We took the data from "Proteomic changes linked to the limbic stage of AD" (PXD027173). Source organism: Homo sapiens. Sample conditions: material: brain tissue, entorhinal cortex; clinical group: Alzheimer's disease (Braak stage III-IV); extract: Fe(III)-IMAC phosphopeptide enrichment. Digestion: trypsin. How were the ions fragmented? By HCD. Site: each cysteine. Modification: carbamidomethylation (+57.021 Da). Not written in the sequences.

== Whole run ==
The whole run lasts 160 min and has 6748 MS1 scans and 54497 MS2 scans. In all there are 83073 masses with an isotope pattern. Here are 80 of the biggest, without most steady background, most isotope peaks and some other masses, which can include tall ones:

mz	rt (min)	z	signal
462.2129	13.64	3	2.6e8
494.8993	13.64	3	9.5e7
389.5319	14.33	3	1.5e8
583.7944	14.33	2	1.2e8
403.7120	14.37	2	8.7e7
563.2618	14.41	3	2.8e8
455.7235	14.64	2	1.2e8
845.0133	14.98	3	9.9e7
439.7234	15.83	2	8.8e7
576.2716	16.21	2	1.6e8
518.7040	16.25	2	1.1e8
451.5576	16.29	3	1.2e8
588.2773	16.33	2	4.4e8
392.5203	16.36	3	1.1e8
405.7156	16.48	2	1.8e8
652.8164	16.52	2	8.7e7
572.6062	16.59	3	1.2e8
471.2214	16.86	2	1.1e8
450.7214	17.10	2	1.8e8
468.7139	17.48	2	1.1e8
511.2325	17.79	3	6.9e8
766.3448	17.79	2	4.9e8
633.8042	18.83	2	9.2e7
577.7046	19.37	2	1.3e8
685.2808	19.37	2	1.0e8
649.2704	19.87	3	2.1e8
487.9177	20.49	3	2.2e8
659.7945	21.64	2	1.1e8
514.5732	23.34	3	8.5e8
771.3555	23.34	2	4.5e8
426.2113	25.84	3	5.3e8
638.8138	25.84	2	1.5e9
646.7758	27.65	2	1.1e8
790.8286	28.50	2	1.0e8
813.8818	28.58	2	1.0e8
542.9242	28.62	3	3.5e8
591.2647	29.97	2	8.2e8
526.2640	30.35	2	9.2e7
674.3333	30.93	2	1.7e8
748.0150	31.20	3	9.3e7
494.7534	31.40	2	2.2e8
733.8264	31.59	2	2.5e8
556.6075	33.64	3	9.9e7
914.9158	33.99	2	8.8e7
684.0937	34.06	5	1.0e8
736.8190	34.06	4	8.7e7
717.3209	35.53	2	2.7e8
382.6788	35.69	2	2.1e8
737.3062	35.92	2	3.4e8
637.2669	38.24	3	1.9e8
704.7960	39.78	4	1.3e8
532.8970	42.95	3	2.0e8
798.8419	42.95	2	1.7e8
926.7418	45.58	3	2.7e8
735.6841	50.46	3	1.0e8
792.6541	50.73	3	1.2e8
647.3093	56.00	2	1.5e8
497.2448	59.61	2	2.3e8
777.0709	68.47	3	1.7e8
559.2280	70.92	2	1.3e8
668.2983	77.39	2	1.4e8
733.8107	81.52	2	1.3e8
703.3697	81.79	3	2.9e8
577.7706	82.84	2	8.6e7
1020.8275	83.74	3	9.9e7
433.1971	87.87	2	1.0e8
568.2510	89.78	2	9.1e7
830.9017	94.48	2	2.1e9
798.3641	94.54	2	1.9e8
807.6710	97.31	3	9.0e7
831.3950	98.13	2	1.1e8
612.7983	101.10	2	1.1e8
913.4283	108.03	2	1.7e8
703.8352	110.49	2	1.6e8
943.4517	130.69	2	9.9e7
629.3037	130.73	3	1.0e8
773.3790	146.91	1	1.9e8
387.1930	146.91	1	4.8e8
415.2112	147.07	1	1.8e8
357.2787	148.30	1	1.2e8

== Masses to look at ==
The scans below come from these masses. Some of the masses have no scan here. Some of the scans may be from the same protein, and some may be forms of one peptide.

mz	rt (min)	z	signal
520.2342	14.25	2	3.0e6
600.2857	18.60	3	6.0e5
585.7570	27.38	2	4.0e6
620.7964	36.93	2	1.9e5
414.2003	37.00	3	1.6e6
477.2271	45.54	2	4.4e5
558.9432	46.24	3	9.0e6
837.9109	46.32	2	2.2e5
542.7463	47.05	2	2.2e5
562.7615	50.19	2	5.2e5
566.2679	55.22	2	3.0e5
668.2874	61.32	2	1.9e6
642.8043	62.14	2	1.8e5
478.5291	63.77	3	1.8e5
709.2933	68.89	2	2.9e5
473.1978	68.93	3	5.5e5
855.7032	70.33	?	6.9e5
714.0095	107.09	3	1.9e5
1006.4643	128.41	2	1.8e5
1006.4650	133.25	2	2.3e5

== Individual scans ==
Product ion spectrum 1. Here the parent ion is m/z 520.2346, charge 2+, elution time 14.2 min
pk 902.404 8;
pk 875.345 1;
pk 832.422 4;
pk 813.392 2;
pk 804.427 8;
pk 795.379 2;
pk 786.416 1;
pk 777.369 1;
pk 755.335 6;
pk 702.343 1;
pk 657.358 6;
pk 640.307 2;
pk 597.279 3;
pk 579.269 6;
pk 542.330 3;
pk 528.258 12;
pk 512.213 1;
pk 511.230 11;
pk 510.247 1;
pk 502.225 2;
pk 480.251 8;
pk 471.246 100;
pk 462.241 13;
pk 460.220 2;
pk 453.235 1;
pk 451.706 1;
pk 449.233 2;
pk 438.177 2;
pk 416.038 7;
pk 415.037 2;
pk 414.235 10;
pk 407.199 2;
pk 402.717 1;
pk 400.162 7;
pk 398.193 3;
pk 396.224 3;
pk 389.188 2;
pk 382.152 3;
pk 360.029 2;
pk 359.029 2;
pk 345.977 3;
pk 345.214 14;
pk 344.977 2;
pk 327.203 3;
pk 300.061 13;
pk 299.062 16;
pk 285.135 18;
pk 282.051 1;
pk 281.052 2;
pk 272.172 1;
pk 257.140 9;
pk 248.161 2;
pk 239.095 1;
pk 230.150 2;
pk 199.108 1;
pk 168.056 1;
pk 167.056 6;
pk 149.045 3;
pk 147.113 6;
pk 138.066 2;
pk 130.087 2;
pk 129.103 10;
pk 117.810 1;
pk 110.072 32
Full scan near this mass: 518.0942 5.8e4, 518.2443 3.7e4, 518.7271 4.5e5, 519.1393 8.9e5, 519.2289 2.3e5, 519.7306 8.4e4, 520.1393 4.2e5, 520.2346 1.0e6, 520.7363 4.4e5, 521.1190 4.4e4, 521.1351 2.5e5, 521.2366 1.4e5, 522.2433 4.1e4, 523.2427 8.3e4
Rank 1: HFDKS[Phospho]PTK 99%
From: S phase cyclin A-associated protein in the endoplasmic reticulum (SCAPER, Q9BY12)
Annotation:
110.072,immonium H
129.103,y1-H2O
130.087,y1-NH3
147.113,y1
199.108,PT internal
230.150,y2-H2O
248.161,y2
257.140,a2
285.135,b2
327.203,y3-H2O
345.214,y3
382.152,b3-H2O
398.193,b7-H3PO4²⁺
400.162,b3
402.717,y7-H3PO4²⁺
414.235,y4-H3PO4
438.177,b7-H2O²⁺
451.706,y7²⁺
471.246,precursor-H3PO4²⁺
510.247,b4-H2O
511.230,precursor-H2O²⁺
512.213,y4
528.258,b4
542.330,y5-H3PO4
597.279,b5-H3PO4
640.307,y5
657.358,y6-H3PO4
755.335,y6
795.379,b7-H3PO4
804.427,y7-H3PO4
875.345,b7-H2O
902.404,y7

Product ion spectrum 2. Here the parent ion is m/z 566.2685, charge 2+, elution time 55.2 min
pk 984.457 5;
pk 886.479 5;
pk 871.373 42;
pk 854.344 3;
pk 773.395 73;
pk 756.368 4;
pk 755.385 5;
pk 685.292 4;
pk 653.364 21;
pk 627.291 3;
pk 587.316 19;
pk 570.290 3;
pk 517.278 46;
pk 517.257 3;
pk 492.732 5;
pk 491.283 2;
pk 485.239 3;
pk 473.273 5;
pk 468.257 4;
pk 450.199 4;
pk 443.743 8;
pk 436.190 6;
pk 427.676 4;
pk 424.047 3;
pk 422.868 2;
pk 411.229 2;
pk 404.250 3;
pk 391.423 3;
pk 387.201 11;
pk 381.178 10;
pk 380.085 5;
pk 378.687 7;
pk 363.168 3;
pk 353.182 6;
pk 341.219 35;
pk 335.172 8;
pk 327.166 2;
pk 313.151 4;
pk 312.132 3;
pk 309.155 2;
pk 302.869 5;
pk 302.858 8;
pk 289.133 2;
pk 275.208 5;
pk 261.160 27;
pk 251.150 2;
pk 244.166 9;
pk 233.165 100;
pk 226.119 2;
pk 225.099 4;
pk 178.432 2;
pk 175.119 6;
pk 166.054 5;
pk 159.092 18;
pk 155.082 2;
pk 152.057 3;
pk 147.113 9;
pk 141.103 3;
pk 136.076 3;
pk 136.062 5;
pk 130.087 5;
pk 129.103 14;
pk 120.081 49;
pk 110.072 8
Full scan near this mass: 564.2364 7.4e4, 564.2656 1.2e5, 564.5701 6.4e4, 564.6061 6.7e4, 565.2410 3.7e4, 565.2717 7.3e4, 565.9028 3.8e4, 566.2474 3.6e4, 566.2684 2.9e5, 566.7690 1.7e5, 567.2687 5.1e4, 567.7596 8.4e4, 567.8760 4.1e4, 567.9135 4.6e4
Rank 1: FIWNS[Phospho]EKK 99%
From: Sodium/potassium-transporting ATPase subunit beta-1 (ATP1B1, P05026)
Annotation:
120.081,immonium F
129.103,y1-H2O
130.087,y1-NH3
147.113,y1
159.092,immonium W
233.165,a2
261.160,b2
275.208,y2
387.201,y6-H3PO4²⁺
404.250,y3
427.676,y6-NH3²⁺
436.190,y6²⁺
443.743,y7-H3PO4²⁺
473.273,y4-H3PO4
492.732,y7²⁺
517.278,precursor-H3PO4²⁺
587.316,y5-H3PO4
685.292,y5
773.395,y6-H3PO4
854.344,y6-NH3
871.373,y6
886.479,y7-H3PO4
984.457,y7

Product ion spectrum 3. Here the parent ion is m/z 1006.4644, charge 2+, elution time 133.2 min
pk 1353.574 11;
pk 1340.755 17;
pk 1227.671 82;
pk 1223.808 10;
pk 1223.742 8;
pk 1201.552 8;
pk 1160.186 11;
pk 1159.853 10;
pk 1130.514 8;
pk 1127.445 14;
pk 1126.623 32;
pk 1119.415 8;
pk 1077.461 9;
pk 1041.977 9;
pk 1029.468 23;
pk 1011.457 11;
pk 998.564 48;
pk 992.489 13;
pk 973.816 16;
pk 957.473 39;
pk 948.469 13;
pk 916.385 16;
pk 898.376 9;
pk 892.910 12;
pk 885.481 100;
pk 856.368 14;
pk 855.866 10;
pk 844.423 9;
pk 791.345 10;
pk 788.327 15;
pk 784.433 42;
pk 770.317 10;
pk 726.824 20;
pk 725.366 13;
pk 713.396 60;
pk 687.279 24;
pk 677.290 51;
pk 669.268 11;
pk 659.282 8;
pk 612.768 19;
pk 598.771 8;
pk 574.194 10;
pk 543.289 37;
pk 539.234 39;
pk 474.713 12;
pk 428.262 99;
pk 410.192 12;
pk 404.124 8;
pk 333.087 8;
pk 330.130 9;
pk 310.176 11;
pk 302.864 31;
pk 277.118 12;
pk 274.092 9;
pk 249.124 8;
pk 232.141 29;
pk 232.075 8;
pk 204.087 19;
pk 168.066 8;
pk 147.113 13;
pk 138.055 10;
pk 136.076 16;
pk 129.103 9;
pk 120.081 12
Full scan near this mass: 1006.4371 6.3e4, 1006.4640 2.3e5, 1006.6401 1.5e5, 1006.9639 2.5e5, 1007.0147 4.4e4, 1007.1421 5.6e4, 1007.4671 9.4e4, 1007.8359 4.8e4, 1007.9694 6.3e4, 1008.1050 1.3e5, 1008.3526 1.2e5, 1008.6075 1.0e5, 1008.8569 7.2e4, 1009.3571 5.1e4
Rank 1: ACGDS[Phospho]TLTQITAGLDPVGR 70%; or ACGDST[Phospho]LTQITAGLDPVGR 25%
From: Guanine nucleotide-binding protein G(I)/G(S)/G(T) subunit beta-2 (GNB2, P62879)
Annotation, taking the likeliest candidate:
232.075,b2
232.141,y2
333.087,CGD internal
404.124,b4
428.262,y4
543.289,y5
574.194,b6-H3PO4
687.279,b7-H3PO4
713.396,y7
784.433,y8
788.327,b8-H3PO4
885.481,y9
916.385,b9-H3PO4
957.473,precursor-H3PO4²⁺
998.564,y10
1029.468,b10-H3PO4
1126.623,y11
1127.445,b10
1130.514,b11-H3PO4
1201.552,b12-H3PO4
1227.671,y12
1340.755,y13

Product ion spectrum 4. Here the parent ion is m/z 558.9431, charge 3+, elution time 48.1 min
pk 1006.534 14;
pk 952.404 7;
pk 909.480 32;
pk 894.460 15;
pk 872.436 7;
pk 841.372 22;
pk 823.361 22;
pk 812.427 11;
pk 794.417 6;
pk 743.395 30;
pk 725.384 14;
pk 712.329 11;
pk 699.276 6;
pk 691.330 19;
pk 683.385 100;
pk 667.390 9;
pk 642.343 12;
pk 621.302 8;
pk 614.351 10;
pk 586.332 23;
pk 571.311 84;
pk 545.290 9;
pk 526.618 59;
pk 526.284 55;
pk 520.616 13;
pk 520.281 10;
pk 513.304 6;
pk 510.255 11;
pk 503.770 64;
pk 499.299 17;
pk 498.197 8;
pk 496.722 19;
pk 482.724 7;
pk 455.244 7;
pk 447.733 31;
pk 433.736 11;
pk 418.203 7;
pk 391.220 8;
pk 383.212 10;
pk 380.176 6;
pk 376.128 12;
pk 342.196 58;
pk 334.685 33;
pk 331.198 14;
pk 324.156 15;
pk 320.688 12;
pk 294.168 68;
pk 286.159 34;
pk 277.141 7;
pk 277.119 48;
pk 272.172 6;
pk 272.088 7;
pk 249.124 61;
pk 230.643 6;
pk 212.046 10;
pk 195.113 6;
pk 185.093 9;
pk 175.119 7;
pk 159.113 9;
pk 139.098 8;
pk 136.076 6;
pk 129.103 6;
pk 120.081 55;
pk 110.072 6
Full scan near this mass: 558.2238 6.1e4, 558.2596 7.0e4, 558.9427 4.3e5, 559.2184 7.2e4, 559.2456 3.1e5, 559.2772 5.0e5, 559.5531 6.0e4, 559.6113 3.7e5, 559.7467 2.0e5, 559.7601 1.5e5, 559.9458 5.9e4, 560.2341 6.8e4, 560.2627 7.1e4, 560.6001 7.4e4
Rank 1: RHPPT[Phospho]PPEPSGGLPR 99%
From: Gamma-aminobutyric acid type B receptor subunit 1 (GABBR1, Q9UBS5)
Annotation:
110.072,immonium H
175.119,y1
185.093,PS internal
195.113,PP internal
272.172,y2
277.141,b2-NH3
286.159,b5-H3PO4²⁺
294.168,b2
324.156,PPE internal
334.685,b6-H3PO4²⁺
342.196,y7²⁺
376.128,PPT[Phospho] internal
383.212,b7-H3PO4²⁺
391.220,b3
447.733,b8-H3PO4²⁺
455.244,y9²⁺
496.722,b8²⁺
499.299,y5
503.770,y10²⁺
526.284,precursor-H3PO4³⁺
526.618,precursor-H3PO4³⁺ isotope
545.290,y11-H3PO4²⁺
571.311,b5-H3PO4
586.332,y6
642.343,y13-H3PO4²⁺
683.385,y7
691.330,y13²⁺
699.276,PPT[Phospho]PPE internal
794.417,y8-H2O
812.427,y8
894.460,b8-H3PO4
909.480,y9
1006.534,y10

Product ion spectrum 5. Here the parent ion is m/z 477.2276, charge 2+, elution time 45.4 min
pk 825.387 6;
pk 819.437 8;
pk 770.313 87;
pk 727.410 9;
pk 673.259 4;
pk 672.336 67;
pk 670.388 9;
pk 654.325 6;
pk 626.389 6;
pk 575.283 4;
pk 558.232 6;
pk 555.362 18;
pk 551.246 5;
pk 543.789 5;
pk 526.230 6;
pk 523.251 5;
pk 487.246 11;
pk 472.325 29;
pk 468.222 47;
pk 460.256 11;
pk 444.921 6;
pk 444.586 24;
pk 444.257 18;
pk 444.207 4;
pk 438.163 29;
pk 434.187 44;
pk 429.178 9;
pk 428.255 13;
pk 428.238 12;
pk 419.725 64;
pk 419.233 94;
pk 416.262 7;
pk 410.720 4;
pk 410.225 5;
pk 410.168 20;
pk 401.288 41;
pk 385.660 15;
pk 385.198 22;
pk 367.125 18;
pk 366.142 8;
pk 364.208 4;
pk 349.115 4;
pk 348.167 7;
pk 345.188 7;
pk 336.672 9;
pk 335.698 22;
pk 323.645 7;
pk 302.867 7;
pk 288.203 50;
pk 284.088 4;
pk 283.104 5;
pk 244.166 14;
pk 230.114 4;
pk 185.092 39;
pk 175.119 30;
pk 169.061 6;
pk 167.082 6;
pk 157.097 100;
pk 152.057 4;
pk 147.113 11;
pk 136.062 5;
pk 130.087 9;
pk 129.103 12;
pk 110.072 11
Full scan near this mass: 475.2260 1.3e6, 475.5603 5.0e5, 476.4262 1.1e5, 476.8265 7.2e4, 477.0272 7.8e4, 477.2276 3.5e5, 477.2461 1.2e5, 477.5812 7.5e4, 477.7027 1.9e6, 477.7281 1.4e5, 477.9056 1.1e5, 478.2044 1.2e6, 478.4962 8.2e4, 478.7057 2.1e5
Rank 1: QGDT[Phospho]AILR 99%
From: Limbic system-associated membrane protein (LSAMP, Q13449)
Annotation:
169.061,b2-NH3
175.119,y1
283.104,b3-H2O
284.088,b3-NH3
288.203,y2
335.698,y6-H3PO4²⁺
364.208,y7-H3PO4²⁺
366.142,T[Phospho]AI internal
401.288,y3
428.238,precursor-H3PO4²⁺
468.222,precursor-H2O²⁺
472.325,y4
555.362,y5-H3PO4
670.388,y6-H3PO4
727.410,y7-H3PO4
825.387,y7

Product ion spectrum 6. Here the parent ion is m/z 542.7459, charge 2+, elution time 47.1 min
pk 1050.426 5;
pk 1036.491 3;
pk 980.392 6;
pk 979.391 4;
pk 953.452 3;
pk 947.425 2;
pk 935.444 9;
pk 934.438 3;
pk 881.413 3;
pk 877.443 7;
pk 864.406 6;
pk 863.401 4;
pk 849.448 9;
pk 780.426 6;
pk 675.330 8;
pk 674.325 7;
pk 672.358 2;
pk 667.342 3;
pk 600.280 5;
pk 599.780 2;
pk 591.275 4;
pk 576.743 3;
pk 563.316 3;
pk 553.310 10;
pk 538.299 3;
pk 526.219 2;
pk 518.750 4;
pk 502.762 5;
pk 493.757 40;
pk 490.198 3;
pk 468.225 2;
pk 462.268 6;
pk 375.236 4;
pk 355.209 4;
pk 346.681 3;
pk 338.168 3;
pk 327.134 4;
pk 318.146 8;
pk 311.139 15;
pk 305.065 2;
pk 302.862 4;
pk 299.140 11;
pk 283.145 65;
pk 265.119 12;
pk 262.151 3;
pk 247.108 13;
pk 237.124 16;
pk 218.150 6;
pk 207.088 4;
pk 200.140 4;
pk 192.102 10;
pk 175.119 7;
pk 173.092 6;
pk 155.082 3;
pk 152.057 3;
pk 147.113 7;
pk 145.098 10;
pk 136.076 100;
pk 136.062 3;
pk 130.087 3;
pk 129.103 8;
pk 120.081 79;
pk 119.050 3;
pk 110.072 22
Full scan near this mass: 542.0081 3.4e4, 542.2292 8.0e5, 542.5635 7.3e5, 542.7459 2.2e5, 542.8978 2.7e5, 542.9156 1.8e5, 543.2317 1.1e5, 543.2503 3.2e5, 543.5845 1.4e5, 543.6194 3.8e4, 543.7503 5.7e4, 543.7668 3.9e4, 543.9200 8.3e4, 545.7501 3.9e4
Rank 1: HS[Phospho]LEYSLR 99%
From: Limbic system-associated membrane protein (LSAMP, Q13449)
Annotation:
110.072,immonium H
136.076,immonium Y
175.119,y1
207.088,b2-H3PO4
305.065,b2
375.236,y3
493.757,precursor-H3PO4²⁺
538.299,y4
667.342,y5
780.426,y6
849.448,y7-H3PO4
947.425,y7

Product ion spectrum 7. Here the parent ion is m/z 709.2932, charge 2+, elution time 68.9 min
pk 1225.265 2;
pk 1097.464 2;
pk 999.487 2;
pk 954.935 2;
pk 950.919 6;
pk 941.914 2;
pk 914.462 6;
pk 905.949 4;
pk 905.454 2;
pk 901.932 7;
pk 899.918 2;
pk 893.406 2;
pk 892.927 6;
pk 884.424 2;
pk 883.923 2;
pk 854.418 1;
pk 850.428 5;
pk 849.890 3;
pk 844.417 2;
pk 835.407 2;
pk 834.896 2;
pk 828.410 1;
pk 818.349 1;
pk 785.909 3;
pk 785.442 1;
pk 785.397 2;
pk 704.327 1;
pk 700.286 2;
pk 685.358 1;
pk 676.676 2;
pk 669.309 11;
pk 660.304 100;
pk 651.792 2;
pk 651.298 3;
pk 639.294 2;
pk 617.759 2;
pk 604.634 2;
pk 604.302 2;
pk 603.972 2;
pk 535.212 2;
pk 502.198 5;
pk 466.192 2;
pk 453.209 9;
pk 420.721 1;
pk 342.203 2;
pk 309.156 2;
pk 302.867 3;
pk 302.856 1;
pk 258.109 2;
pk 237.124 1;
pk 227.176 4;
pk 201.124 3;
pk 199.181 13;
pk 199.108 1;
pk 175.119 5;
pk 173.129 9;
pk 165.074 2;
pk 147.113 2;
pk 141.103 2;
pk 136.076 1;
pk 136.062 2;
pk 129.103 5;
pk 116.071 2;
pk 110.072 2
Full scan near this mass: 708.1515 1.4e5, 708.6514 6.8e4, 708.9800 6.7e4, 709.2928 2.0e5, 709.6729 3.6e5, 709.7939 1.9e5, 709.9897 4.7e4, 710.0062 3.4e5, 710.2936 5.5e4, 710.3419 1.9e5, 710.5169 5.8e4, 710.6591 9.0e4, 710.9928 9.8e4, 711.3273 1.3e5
Rank 1: LWDVRDS[Phospho]MCR 90%
From: Guanine nucleotide-binding protein G(I)/G(S)/G(T) subunit beta-2 (GNB2, P62879)
Annotation:
175.119,y1
453.209,y7-H3PO4²⁺
466.192,y3
502.198,y7²⁺
535.212,y4-H3PO4
660.304,precursor-H3PO4²⁺
700.286,precursor-H2O²⁺
785.397,b6
854.418,b7-H3PO4

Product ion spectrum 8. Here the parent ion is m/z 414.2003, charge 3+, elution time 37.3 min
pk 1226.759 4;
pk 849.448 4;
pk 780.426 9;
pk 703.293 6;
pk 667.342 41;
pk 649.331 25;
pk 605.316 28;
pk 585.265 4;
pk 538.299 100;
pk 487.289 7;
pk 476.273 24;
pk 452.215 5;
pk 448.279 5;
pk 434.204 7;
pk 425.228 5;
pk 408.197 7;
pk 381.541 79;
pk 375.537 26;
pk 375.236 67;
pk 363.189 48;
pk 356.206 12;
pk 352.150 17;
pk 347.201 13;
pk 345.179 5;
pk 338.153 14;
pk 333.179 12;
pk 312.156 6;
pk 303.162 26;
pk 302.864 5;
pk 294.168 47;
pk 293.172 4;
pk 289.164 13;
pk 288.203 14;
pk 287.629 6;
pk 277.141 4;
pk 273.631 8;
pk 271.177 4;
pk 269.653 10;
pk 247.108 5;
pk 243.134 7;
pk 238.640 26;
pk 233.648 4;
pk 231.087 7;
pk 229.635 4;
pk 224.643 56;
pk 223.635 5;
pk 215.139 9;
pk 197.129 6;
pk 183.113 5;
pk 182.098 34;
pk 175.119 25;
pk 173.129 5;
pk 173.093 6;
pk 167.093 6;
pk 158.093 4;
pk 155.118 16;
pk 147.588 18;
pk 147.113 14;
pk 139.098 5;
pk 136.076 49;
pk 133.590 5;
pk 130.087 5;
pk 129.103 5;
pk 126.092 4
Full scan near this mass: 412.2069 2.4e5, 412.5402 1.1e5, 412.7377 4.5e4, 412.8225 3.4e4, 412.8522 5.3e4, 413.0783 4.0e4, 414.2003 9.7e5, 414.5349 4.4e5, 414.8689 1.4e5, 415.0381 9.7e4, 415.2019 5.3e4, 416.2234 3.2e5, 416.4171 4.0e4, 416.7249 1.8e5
Compared with scan 6, this peptide measures about 156.10 Da heavier. Recurring here: scan 6's y1, y3, y4, y5 and y6.
Rank 1: RHS[Phospho]LEYSLR 99%
From: Limbic system-associated membrane protein (LSAMP, Q13449)
Annotation:
136.076,immonium Y
147.588,b2²⁺
158.093,y1-NH3
175.119,y1
182.098,b3-H3PO4²⁺
215.139,LE-CO internal
231.087,b3²⁺
238.640,b4-H3PO4²⁺
243.134,LE internal
269.653,y4²⁺
271.177,y2-NH3
277.141,b2-NH3
287.629,b4²⁺
288.203,y2
294.168,b2
303.162,b5-H3PO4²⁺
352.150,b5²⁺
363.189,b3-H3PO4
375.236,y3
381.541,precursor-H3PO4³⁺
408.197,precursor-H2O³⁺
425.228,y7-H3PO4²⁺
476.273,b4-H3PO4
538.299,y4
605.316,b5-H3PO4
649.331,y5-H2O
667.342,y5
703.293,b5
780.426,y6
849.448,y7-H3PO4

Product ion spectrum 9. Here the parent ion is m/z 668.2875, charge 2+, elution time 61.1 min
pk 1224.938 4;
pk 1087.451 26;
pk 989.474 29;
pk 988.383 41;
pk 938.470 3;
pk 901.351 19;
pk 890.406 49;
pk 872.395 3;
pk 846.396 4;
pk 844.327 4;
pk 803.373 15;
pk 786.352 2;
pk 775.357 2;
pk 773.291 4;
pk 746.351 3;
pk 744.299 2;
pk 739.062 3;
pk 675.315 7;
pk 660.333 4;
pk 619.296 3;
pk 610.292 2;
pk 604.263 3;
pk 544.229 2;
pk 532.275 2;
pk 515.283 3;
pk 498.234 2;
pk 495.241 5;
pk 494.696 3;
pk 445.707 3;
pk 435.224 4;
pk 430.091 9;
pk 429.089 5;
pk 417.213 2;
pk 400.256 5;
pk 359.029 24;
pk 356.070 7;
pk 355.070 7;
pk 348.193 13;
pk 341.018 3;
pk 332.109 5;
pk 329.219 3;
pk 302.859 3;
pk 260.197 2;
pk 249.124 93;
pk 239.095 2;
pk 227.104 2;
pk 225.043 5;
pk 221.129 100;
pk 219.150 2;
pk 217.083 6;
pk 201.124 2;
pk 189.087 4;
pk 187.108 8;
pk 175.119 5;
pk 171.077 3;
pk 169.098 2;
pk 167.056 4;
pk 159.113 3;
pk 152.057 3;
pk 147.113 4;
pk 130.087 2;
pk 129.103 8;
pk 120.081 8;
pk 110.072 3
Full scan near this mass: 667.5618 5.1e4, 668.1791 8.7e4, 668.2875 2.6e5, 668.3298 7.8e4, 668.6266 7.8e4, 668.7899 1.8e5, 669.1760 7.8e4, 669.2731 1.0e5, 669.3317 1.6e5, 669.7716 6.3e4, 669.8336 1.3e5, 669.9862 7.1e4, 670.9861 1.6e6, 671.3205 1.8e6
Rank 1: TFVSGACDAS[Phospho]IK 99%
From: Guanine nucleotide-binding protein G(I)/G(S)/G(T) subunit beta-2 (GNB2, P62879)
Annotation:
120.081,immonium F
129.103,y1-H2O
130.087,y1-NH3
147.113,y1
159.113,VS-CO internal
169.098,VS-H2O internal
187.108,VS internal
221.129,a2
249.124,b2
260.197,y2
329.219,y3-H3PO4
348.193,b3
400.256,y4-H3PO4
417.213,b4-H2O
435.224,b4
445.707,y9-H3PO4²⁺
494.696,y9²⁺
495.241,y10-H3PO4²⁺
498.234,y4
515.283,y5-H3PO4
544.229,y10²⁺
619.296,precursor-H3PO4²⁺
675.315,y6-H3PO4
746.351,y7-H3PO4
773.291,y6
803.373,y8-H3PO4
844.327,y7
890.406,y9-H3PO4
901.351,y8
988.383,y9
989.474,y10-H3PO4
1087.451,y10

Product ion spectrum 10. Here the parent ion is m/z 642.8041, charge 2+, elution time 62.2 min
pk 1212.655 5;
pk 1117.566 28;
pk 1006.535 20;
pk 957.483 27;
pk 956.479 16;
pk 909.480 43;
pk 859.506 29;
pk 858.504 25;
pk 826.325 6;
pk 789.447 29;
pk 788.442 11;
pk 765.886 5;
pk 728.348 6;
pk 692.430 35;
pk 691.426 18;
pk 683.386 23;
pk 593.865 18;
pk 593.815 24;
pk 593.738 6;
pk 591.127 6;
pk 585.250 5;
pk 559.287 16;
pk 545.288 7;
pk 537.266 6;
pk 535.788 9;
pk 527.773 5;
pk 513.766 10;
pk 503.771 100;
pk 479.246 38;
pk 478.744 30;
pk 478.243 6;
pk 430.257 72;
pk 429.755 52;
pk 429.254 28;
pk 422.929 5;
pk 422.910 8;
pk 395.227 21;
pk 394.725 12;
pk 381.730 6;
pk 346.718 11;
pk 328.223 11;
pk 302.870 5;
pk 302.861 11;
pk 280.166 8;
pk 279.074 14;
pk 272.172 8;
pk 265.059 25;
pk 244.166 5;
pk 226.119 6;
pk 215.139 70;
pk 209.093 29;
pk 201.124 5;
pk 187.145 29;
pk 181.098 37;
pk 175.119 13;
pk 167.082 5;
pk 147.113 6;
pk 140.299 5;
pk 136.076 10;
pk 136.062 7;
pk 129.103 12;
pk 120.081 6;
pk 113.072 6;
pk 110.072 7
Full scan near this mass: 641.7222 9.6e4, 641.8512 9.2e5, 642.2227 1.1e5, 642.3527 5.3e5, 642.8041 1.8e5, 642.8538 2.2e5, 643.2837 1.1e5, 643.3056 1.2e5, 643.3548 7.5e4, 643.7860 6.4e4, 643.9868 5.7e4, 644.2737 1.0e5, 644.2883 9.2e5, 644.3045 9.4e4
Compared with scan 4, this peptide measures about 390.21 Da lighter. Recurring here: that scan's y1, y2, y7, y9, y10 and y10²⁺.
Rank 1: PT[Phospho]PPEPSGGLPR 99%
From: Gamma-aminobutyric acid type B receptor subunit 1 (GABBR1, Q9UBS5)
Annotation:
175.119,y1
181.098,b2-H3PO4
272.172,y2
279.074,b2
503.771,y10²⁺
545.288,y11-H3PO4²⁺
593.815,precursor-H3PO4²⁺
683.386,y7
909.480,y9
1006.535,y10

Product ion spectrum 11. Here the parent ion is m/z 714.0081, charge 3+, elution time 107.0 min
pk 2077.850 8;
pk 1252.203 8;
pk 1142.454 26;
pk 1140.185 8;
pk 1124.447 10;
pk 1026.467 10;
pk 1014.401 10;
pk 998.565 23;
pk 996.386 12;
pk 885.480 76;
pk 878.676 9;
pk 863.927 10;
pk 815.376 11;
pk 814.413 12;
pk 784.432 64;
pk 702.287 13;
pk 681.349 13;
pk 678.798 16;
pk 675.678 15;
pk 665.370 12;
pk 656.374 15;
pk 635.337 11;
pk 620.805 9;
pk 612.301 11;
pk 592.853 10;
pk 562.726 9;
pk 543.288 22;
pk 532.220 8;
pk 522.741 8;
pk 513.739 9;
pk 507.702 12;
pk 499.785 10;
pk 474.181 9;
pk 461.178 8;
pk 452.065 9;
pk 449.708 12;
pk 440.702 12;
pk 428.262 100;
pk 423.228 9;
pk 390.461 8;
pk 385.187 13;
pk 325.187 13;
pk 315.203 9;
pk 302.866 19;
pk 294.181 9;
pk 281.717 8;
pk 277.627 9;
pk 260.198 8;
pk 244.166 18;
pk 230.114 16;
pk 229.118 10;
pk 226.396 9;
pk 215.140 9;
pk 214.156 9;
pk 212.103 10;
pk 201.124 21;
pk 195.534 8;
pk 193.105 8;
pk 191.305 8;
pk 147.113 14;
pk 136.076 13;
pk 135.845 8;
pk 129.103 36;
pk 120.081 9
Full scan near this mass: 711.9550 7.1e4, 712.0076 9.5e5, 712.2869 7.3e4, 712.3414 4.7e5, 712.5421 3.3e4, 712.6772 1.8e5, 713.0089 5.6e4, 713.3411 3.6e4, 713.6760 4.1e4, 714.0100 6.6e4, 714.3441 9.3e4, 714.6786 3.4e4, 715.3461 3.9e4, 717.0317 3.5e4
Rank 1: KACGDS[Phospho]TLTQITAGLDPVGR 65%; or KACGDST[Phospho]LTQITAGLDPVGR 30%
From: Guanine nucleotide-binding protein G(I)/G(S)/G(T) subunit beta-2 (GNB2, P62879)
Annotation, taking the likeliest candidate:
201.124,LD-CO internal
212.103,TQ-H2O internal
215.140,TL internal
229.118,LD internal
230.114,TQ internal
428.262,y4
499.785,y10²⁺
507.702,b9²⁺
522.741,b10-H3PO4²⁺
532.220,b5
543.288,y5
562.726,b10-H2O²⁺
656.374,y6
678.798,b12²⁺
681.349,precursor-H3PO4³⁺
702.287,b7-H3PO4
784.432,y8
815.376,b8-H3PO4
885.480,y9
996.386,b9-H2O
998.565,y10
1014.401,b9
1124.447,b10-H2O
1142.454,b10

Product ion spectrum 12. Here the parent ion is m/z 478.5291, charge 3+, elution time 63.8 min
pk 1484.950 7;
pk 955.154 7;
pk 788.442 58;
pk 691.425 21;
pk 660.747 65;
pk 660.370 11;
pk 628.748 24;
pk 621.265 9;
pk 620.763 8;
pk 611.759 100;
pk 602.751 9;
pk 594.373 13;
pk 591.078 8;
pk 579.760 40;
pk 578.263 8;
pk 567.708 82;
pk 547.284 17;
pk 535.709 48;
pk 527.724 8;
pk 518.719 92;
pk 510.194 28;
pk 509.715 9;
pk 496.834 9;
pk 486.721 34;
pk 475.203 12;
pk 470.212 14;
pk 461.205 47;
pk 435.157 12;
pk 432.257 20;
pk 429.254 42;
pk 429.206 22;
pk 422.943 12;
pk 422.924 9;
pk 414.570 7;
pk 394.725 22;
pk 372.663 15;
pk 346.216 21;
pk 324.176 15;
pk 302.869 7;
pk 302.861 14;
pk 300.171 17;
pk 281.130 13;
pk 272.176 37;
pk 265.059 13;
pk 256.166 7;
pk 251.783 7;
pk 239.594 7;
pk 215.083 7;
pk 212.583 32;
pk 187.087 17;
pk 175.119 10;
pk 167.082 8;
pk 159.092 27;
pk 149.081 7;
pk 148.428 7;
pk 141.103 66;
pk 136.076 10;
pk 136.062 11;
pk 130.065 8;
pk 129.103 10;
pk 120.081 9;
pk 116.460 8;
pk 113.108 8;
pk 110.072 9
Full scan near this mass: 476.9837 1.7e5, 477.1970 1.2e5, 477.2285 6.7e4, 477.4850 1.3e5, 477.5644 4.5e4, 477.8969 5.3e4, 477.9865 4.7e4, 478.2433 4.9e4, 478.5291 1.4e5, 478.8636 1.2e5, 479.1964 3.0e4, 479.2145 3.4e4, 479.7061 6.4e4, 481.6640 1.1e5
Rank 1: LWDVRDS[Phospho]M[Oxidation]CR 90%
From: Guanine nucleotide-binding protein G(I)/G(S)/G(T) subunit beta-2 (GNB2, P62879)
Annotation:
159.092,immonium W
175.119,y1
272.176,a2
300.171,b2
461.205,y7-H3PO4²⁺
510.194,y7²⁺
518.719,y8-H3PO4²⁺
535.709,y8-CH4SO²⁺
567.708,y8²⁺
611.759,y9-H3PO4²⁺
628.748,y9-CH4SO²⁺
660.747,y9²⁺

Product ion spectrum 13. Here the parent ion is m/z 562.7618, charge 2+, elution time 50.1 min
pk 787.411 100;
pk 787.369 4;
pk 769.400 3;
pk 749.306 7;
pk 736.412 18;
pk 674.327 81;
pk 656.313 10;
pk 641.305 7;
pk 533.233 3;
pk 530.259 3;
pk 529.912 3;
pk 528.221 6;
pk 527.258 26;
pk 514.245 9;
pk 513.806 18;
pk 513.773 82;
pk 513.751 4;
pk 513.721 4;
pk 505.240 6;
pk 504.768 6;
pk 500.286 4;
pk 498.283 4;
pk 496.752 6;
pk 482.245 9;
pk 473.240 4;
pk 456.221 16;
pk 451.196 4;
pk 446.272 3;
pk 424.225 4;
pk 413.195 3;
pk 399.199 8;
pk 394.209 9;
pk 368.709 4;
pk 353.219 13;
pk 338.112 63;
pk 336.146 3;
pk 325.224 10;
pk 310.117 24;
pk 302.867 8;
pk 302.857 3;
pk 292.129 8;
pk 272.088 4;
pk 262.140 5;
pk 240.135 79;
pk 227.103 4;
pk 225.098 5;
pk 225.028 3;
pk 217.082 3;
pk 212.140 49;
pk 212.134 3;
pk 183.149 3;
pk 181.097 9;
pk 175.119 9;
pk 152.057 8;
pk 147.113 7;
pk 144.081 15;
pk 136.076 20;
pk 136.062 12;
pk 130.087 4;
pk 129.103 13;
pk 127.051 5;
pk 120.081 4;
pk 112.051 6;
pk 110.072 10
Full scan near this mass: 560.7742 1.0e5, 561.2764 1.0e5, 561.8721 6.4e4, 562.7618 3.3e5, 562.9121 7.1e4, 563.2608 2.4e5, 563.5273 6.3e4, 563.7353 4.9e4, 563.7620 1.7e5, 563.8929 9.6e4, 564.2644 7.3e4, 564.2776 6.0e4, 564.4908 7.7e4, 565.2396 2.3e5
Rank 1: S[Phospho]GIIFAGHDK 99%
From: Limbic system-associated membrane protein (LSAMP, Q13449)
Annotation:
110.072,immonium H
120.081,immonium F
127.051,b2-H3PO4
129.103,y1-H2O
130.087,y1-NH3
147.113,y1
225.028,b2
240.135,b3-H3PO4
262.140,y2
310.117,a3
338.112,b3
353.219,b4-H3PO4
394.209,y7²⁺
399.199,y3
413.195,FAGH internal
451.196,b4
456.221,y4
500.286,b5-H3PO4
513.773,precursor-H3PO4²⁺
527.258,y5
656.313,y6-H2O
674.327,y6
769.400,y7-H2O
787.411,y7

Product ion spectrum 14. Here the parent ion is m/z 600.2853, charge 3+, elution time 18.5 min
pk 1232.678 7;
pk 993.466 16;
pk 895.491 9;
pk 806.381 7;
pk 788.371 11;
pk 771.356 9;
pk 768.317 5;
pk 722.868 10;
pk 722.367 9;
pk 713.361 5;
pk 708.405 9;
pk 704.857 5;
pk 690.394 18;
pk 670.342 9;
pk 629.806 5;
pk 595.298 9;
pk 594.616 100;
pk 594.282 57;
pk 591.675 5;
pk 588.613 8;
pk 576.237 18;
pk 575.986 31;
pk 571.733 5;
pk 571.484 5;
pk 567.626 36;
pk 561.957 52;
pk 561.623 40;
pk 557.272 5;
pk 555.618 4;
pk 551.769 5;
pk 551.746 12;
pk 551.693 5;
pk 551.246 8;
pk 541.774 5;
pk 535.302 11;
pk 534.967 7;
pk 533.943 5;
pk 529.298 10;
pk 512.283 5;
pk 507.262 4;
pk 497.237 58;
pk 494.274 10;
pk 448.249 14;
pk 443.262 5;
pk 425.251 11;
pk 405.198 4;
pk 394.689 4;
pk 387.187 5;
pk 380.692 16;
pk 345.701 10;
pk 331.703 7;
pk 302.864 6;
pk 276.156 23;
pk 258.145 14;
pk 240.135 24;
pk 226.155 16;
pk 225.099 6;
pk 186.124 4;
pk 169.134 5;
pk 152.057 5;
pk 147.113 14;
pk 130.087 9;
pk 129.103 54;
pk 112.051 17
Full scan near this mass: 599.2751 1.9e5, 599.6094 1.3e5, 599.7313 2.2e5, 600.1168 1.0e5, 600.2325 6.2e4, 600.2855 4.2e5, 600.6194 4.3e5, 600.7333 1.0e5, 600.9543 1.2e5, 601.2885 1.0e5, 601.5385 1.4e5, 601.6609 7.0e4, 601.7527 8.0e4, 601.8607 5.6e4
Rank 1: MASQPPPPPKPWET[Phospho]R 35%
From: Peroxisomal membrane protein PEX13 (PEX13, Q92968), if the peptide is right
Annotation:
448.249,y7-H3PO4²⁺
497.237,y7²⁺
567.626,precursor-H3PO4³⁺
594.616,precursor-NH3³⁺
670.342,y5-H3PO4
713.361,b13-H2O²⁺
722.367,b13²⁺
722.868,b13²⁺ isotope
768.317,y5
895.491,y7-H3PO4
993.466,y7

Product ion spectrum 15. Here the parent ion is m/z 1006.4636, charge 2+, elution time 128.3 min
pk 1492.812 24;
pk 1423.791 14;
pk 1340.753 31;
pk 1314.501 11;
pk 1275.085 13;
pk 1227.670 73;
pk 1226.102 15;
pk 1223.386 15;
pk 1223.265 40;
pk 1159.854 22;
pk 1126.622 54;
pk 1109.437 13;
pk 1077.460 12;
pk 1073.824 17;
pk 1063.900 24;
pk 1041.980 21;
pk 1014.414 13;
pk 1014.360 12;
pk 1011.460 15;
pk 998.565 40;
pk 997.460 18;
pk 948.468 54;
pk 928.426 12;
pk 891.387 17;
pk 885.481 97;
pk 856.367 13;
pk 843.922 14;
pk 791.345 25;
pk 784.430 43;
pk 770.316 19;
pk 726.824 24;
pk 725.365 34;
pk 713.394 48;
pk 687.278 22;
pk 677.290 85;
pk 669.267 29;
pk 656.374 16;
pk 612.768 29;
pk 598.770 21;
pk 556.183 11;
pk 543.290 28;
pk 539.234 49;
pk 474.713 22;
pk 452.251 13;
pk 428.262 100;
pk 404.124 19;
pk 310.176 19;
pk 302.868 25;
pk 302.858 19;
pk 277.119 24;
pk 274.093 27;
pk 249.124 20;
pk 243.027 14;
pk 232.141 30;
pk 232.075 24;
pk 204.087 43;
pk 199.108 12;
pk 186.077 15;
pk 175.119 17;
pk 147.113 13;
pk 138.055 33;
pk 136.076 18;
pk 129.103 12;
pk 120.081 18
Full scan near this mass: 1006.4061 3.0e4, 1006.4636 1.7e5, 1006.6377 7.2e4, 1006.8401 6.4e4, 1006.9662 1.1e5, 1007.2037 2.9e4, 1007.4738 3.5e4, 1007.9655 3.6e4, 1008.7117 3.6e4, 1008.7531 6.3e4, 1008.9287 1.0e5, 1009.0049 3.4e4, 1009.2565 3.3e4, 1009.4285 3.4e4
Rank 1: ACGDST[Phospho]LTQITAGLDPVGR 70%; or ACGDS[Phospho]TLTQITAGLDPVGR 30%
From: Guanine nucleotide-binding protein G(I)/G(S)/G(T) subunit beta-2 (GNB2, P62879)
Annotation, taking the likeliest candidate:
175.119,y1
232.075,b2
232.141,y2
404.124,b4
428.262,y4
543.290,y5
656.374,y6
687.278,b7-H3PO4
713.394,y7
784.430,y8
885.481,y9
997.460,precursor-H2O²⁺
998.565,y10
1014.360,b9
1109.437,b10-H2O
1126.622,y11
1227.670,y12
1340.753,y13
1423.791,y14-H3PO4

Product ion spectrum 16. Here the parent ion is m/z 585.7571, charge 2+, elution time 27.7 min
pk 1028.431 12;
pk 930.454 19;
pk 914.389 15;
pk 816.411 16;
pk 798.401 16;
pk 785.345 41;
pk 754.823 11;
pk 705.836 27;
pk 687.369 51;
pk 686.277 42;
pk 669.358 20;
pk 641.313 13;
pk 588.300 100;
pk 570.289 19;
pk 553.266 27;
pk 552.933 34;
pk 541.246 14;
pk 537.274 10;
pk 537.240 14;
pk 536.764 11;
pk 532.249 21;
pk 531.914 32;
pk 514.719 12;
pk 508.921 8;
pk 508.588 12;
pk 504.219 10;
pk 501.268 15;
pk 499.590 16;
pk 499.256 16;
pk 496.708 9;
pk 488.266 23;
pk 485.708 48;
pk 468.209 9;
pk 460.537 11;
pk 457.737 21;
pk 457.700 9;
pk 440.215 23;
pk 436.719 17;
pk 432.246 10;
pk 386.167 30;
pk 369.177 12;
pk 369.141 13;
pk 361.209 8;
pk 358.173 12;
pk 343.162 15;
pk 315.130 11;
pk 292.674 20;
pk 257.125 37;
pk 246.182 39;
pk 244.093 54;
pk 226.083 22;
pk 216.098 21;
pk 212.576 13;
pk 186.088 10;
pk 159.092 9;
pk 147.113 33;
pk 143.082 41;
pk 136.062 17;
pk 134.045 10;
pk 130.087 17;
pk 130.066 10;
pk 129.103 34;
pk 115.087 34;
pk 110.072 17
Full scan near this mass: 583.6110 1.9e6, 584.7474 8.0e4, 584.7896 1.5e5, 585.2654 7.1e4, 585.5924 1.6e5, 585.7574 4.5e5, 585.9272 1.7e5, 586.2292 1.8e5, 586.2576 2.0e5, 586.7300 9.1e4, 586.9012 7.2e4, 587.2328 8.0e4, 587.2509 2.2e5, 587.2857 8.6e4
Rank 1: AANEVSS[Phospho]ADVK 95%
From: Limbic system-associated membrane protein (LSAMP, Q13449)
Annotation:
115.087,a2
129.103,y1-H2O
130.087,y1-NH3
143.082,b2
147.113,y1
186.088,AN internal
216.098,NE-CO internal
226.083,NE-H2O internal
244.093,NE internal
246.182,y2
257.125,b3
315.130,ANE internal
343.162,NEV internal
358.173,a4
361.209,y3
369.141,b4-NH3
386.167,b4
432.246,y4
457.700,y8²⁺
468.209,b5-NH3
501.268,y5-H3PO4
514.719,y9²⁺
536.764,precursor-H3PO4²⁺
588.300,y6-H3PO4
686.277,y6
687.369,y7-H3PO4
785.345,y7
816.411,y8-H3PO4
914.389,y8
930.454,y9-H3PO4
1028.431,y9

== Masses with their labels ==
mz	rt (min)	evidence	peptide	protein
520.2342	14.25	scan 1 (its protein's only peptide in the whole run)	HFDKS[Phospho]PTK	SCAPER (rests on one peptide)
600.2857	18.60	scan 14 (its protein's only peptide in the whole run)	MASQPPPPPKPWET[Phospho]R (only a guess)	PEX13, if the peptide is right (rests on one peptide)
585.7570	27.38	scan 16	AANEVSS[Phospho]ADVK	LSAMP
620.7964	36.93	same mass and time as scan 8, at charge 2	RHS[Phospho]LEYSLR	LSAMP
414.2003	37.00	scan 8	RHS[Phospho]LEYSLR	LSAMP
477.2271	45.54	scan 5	QGDT[Phospho]AILR	LSAMP
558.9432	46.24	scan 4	RHPPT[Phospho]PPEPSGGLPR	GABBR1
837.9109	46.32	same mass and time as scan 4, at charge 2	RHPPT[Phospho]PPEPSGGLPR	GABBR1
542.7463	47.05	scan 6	HS[Phospho]LEYSLR	LSAMP
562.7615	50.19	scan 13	S[Phospho]GIIFAGHDK	LSAMP
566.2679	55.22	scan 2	FIWNS[Phospho]EKK	ATP1B1
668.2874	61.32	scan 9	TFVSGACDAS[Phospho]IK	GNB2
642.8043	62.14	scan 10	PT[Phospho]PPEPSGGLPR	GABBR1
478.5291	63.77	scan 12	LWDVRDS[Phospho]M[Oxidation]CR	GNB2
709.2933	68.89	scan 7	LWDVRDS[Phospho]MCR	GNB2
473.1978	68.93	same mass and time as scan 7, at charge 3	LWDVRDS[Phospho]MCR	GNB2
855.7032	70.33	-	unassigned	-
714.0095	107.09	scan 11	KACGDS[Phospho]TLTQITAGLDPVGR (site uncertain)	GNB2
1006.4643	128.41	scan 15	ACGDST[Phospho]LTQITAGLDPVGR (site uncertain)	GNB2
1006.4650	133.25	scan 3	ACGDS[Phospho]TLTQITAGLDPVGR (site uncertain)	GNB2

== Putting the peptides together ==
- Scans 3, 7, 9, 11, 12 and 15: 4 peptides of Guanine nucleotide-binding protein G(I)/G(S)/G(T) subunit beta-2 (GNB2, P62879). These scans cover residues 23-42 and 198-219 of its 340 residues.
- Scans 4 and 10: 2 peptides of Gamma-aminobutyric acid type B receptor subunit 1 (GABBR1, Q9UBS5). These scans cover residues 926-940 of its 961 residues.
- Scans 5, 6, 8, 13 and 16: 5 peptides of Limbic system-associated membrane protein (LSAMP, Q13449). These scans cover residues 45-52, 68-77, 89-97 and 199-209 of its 338 residues.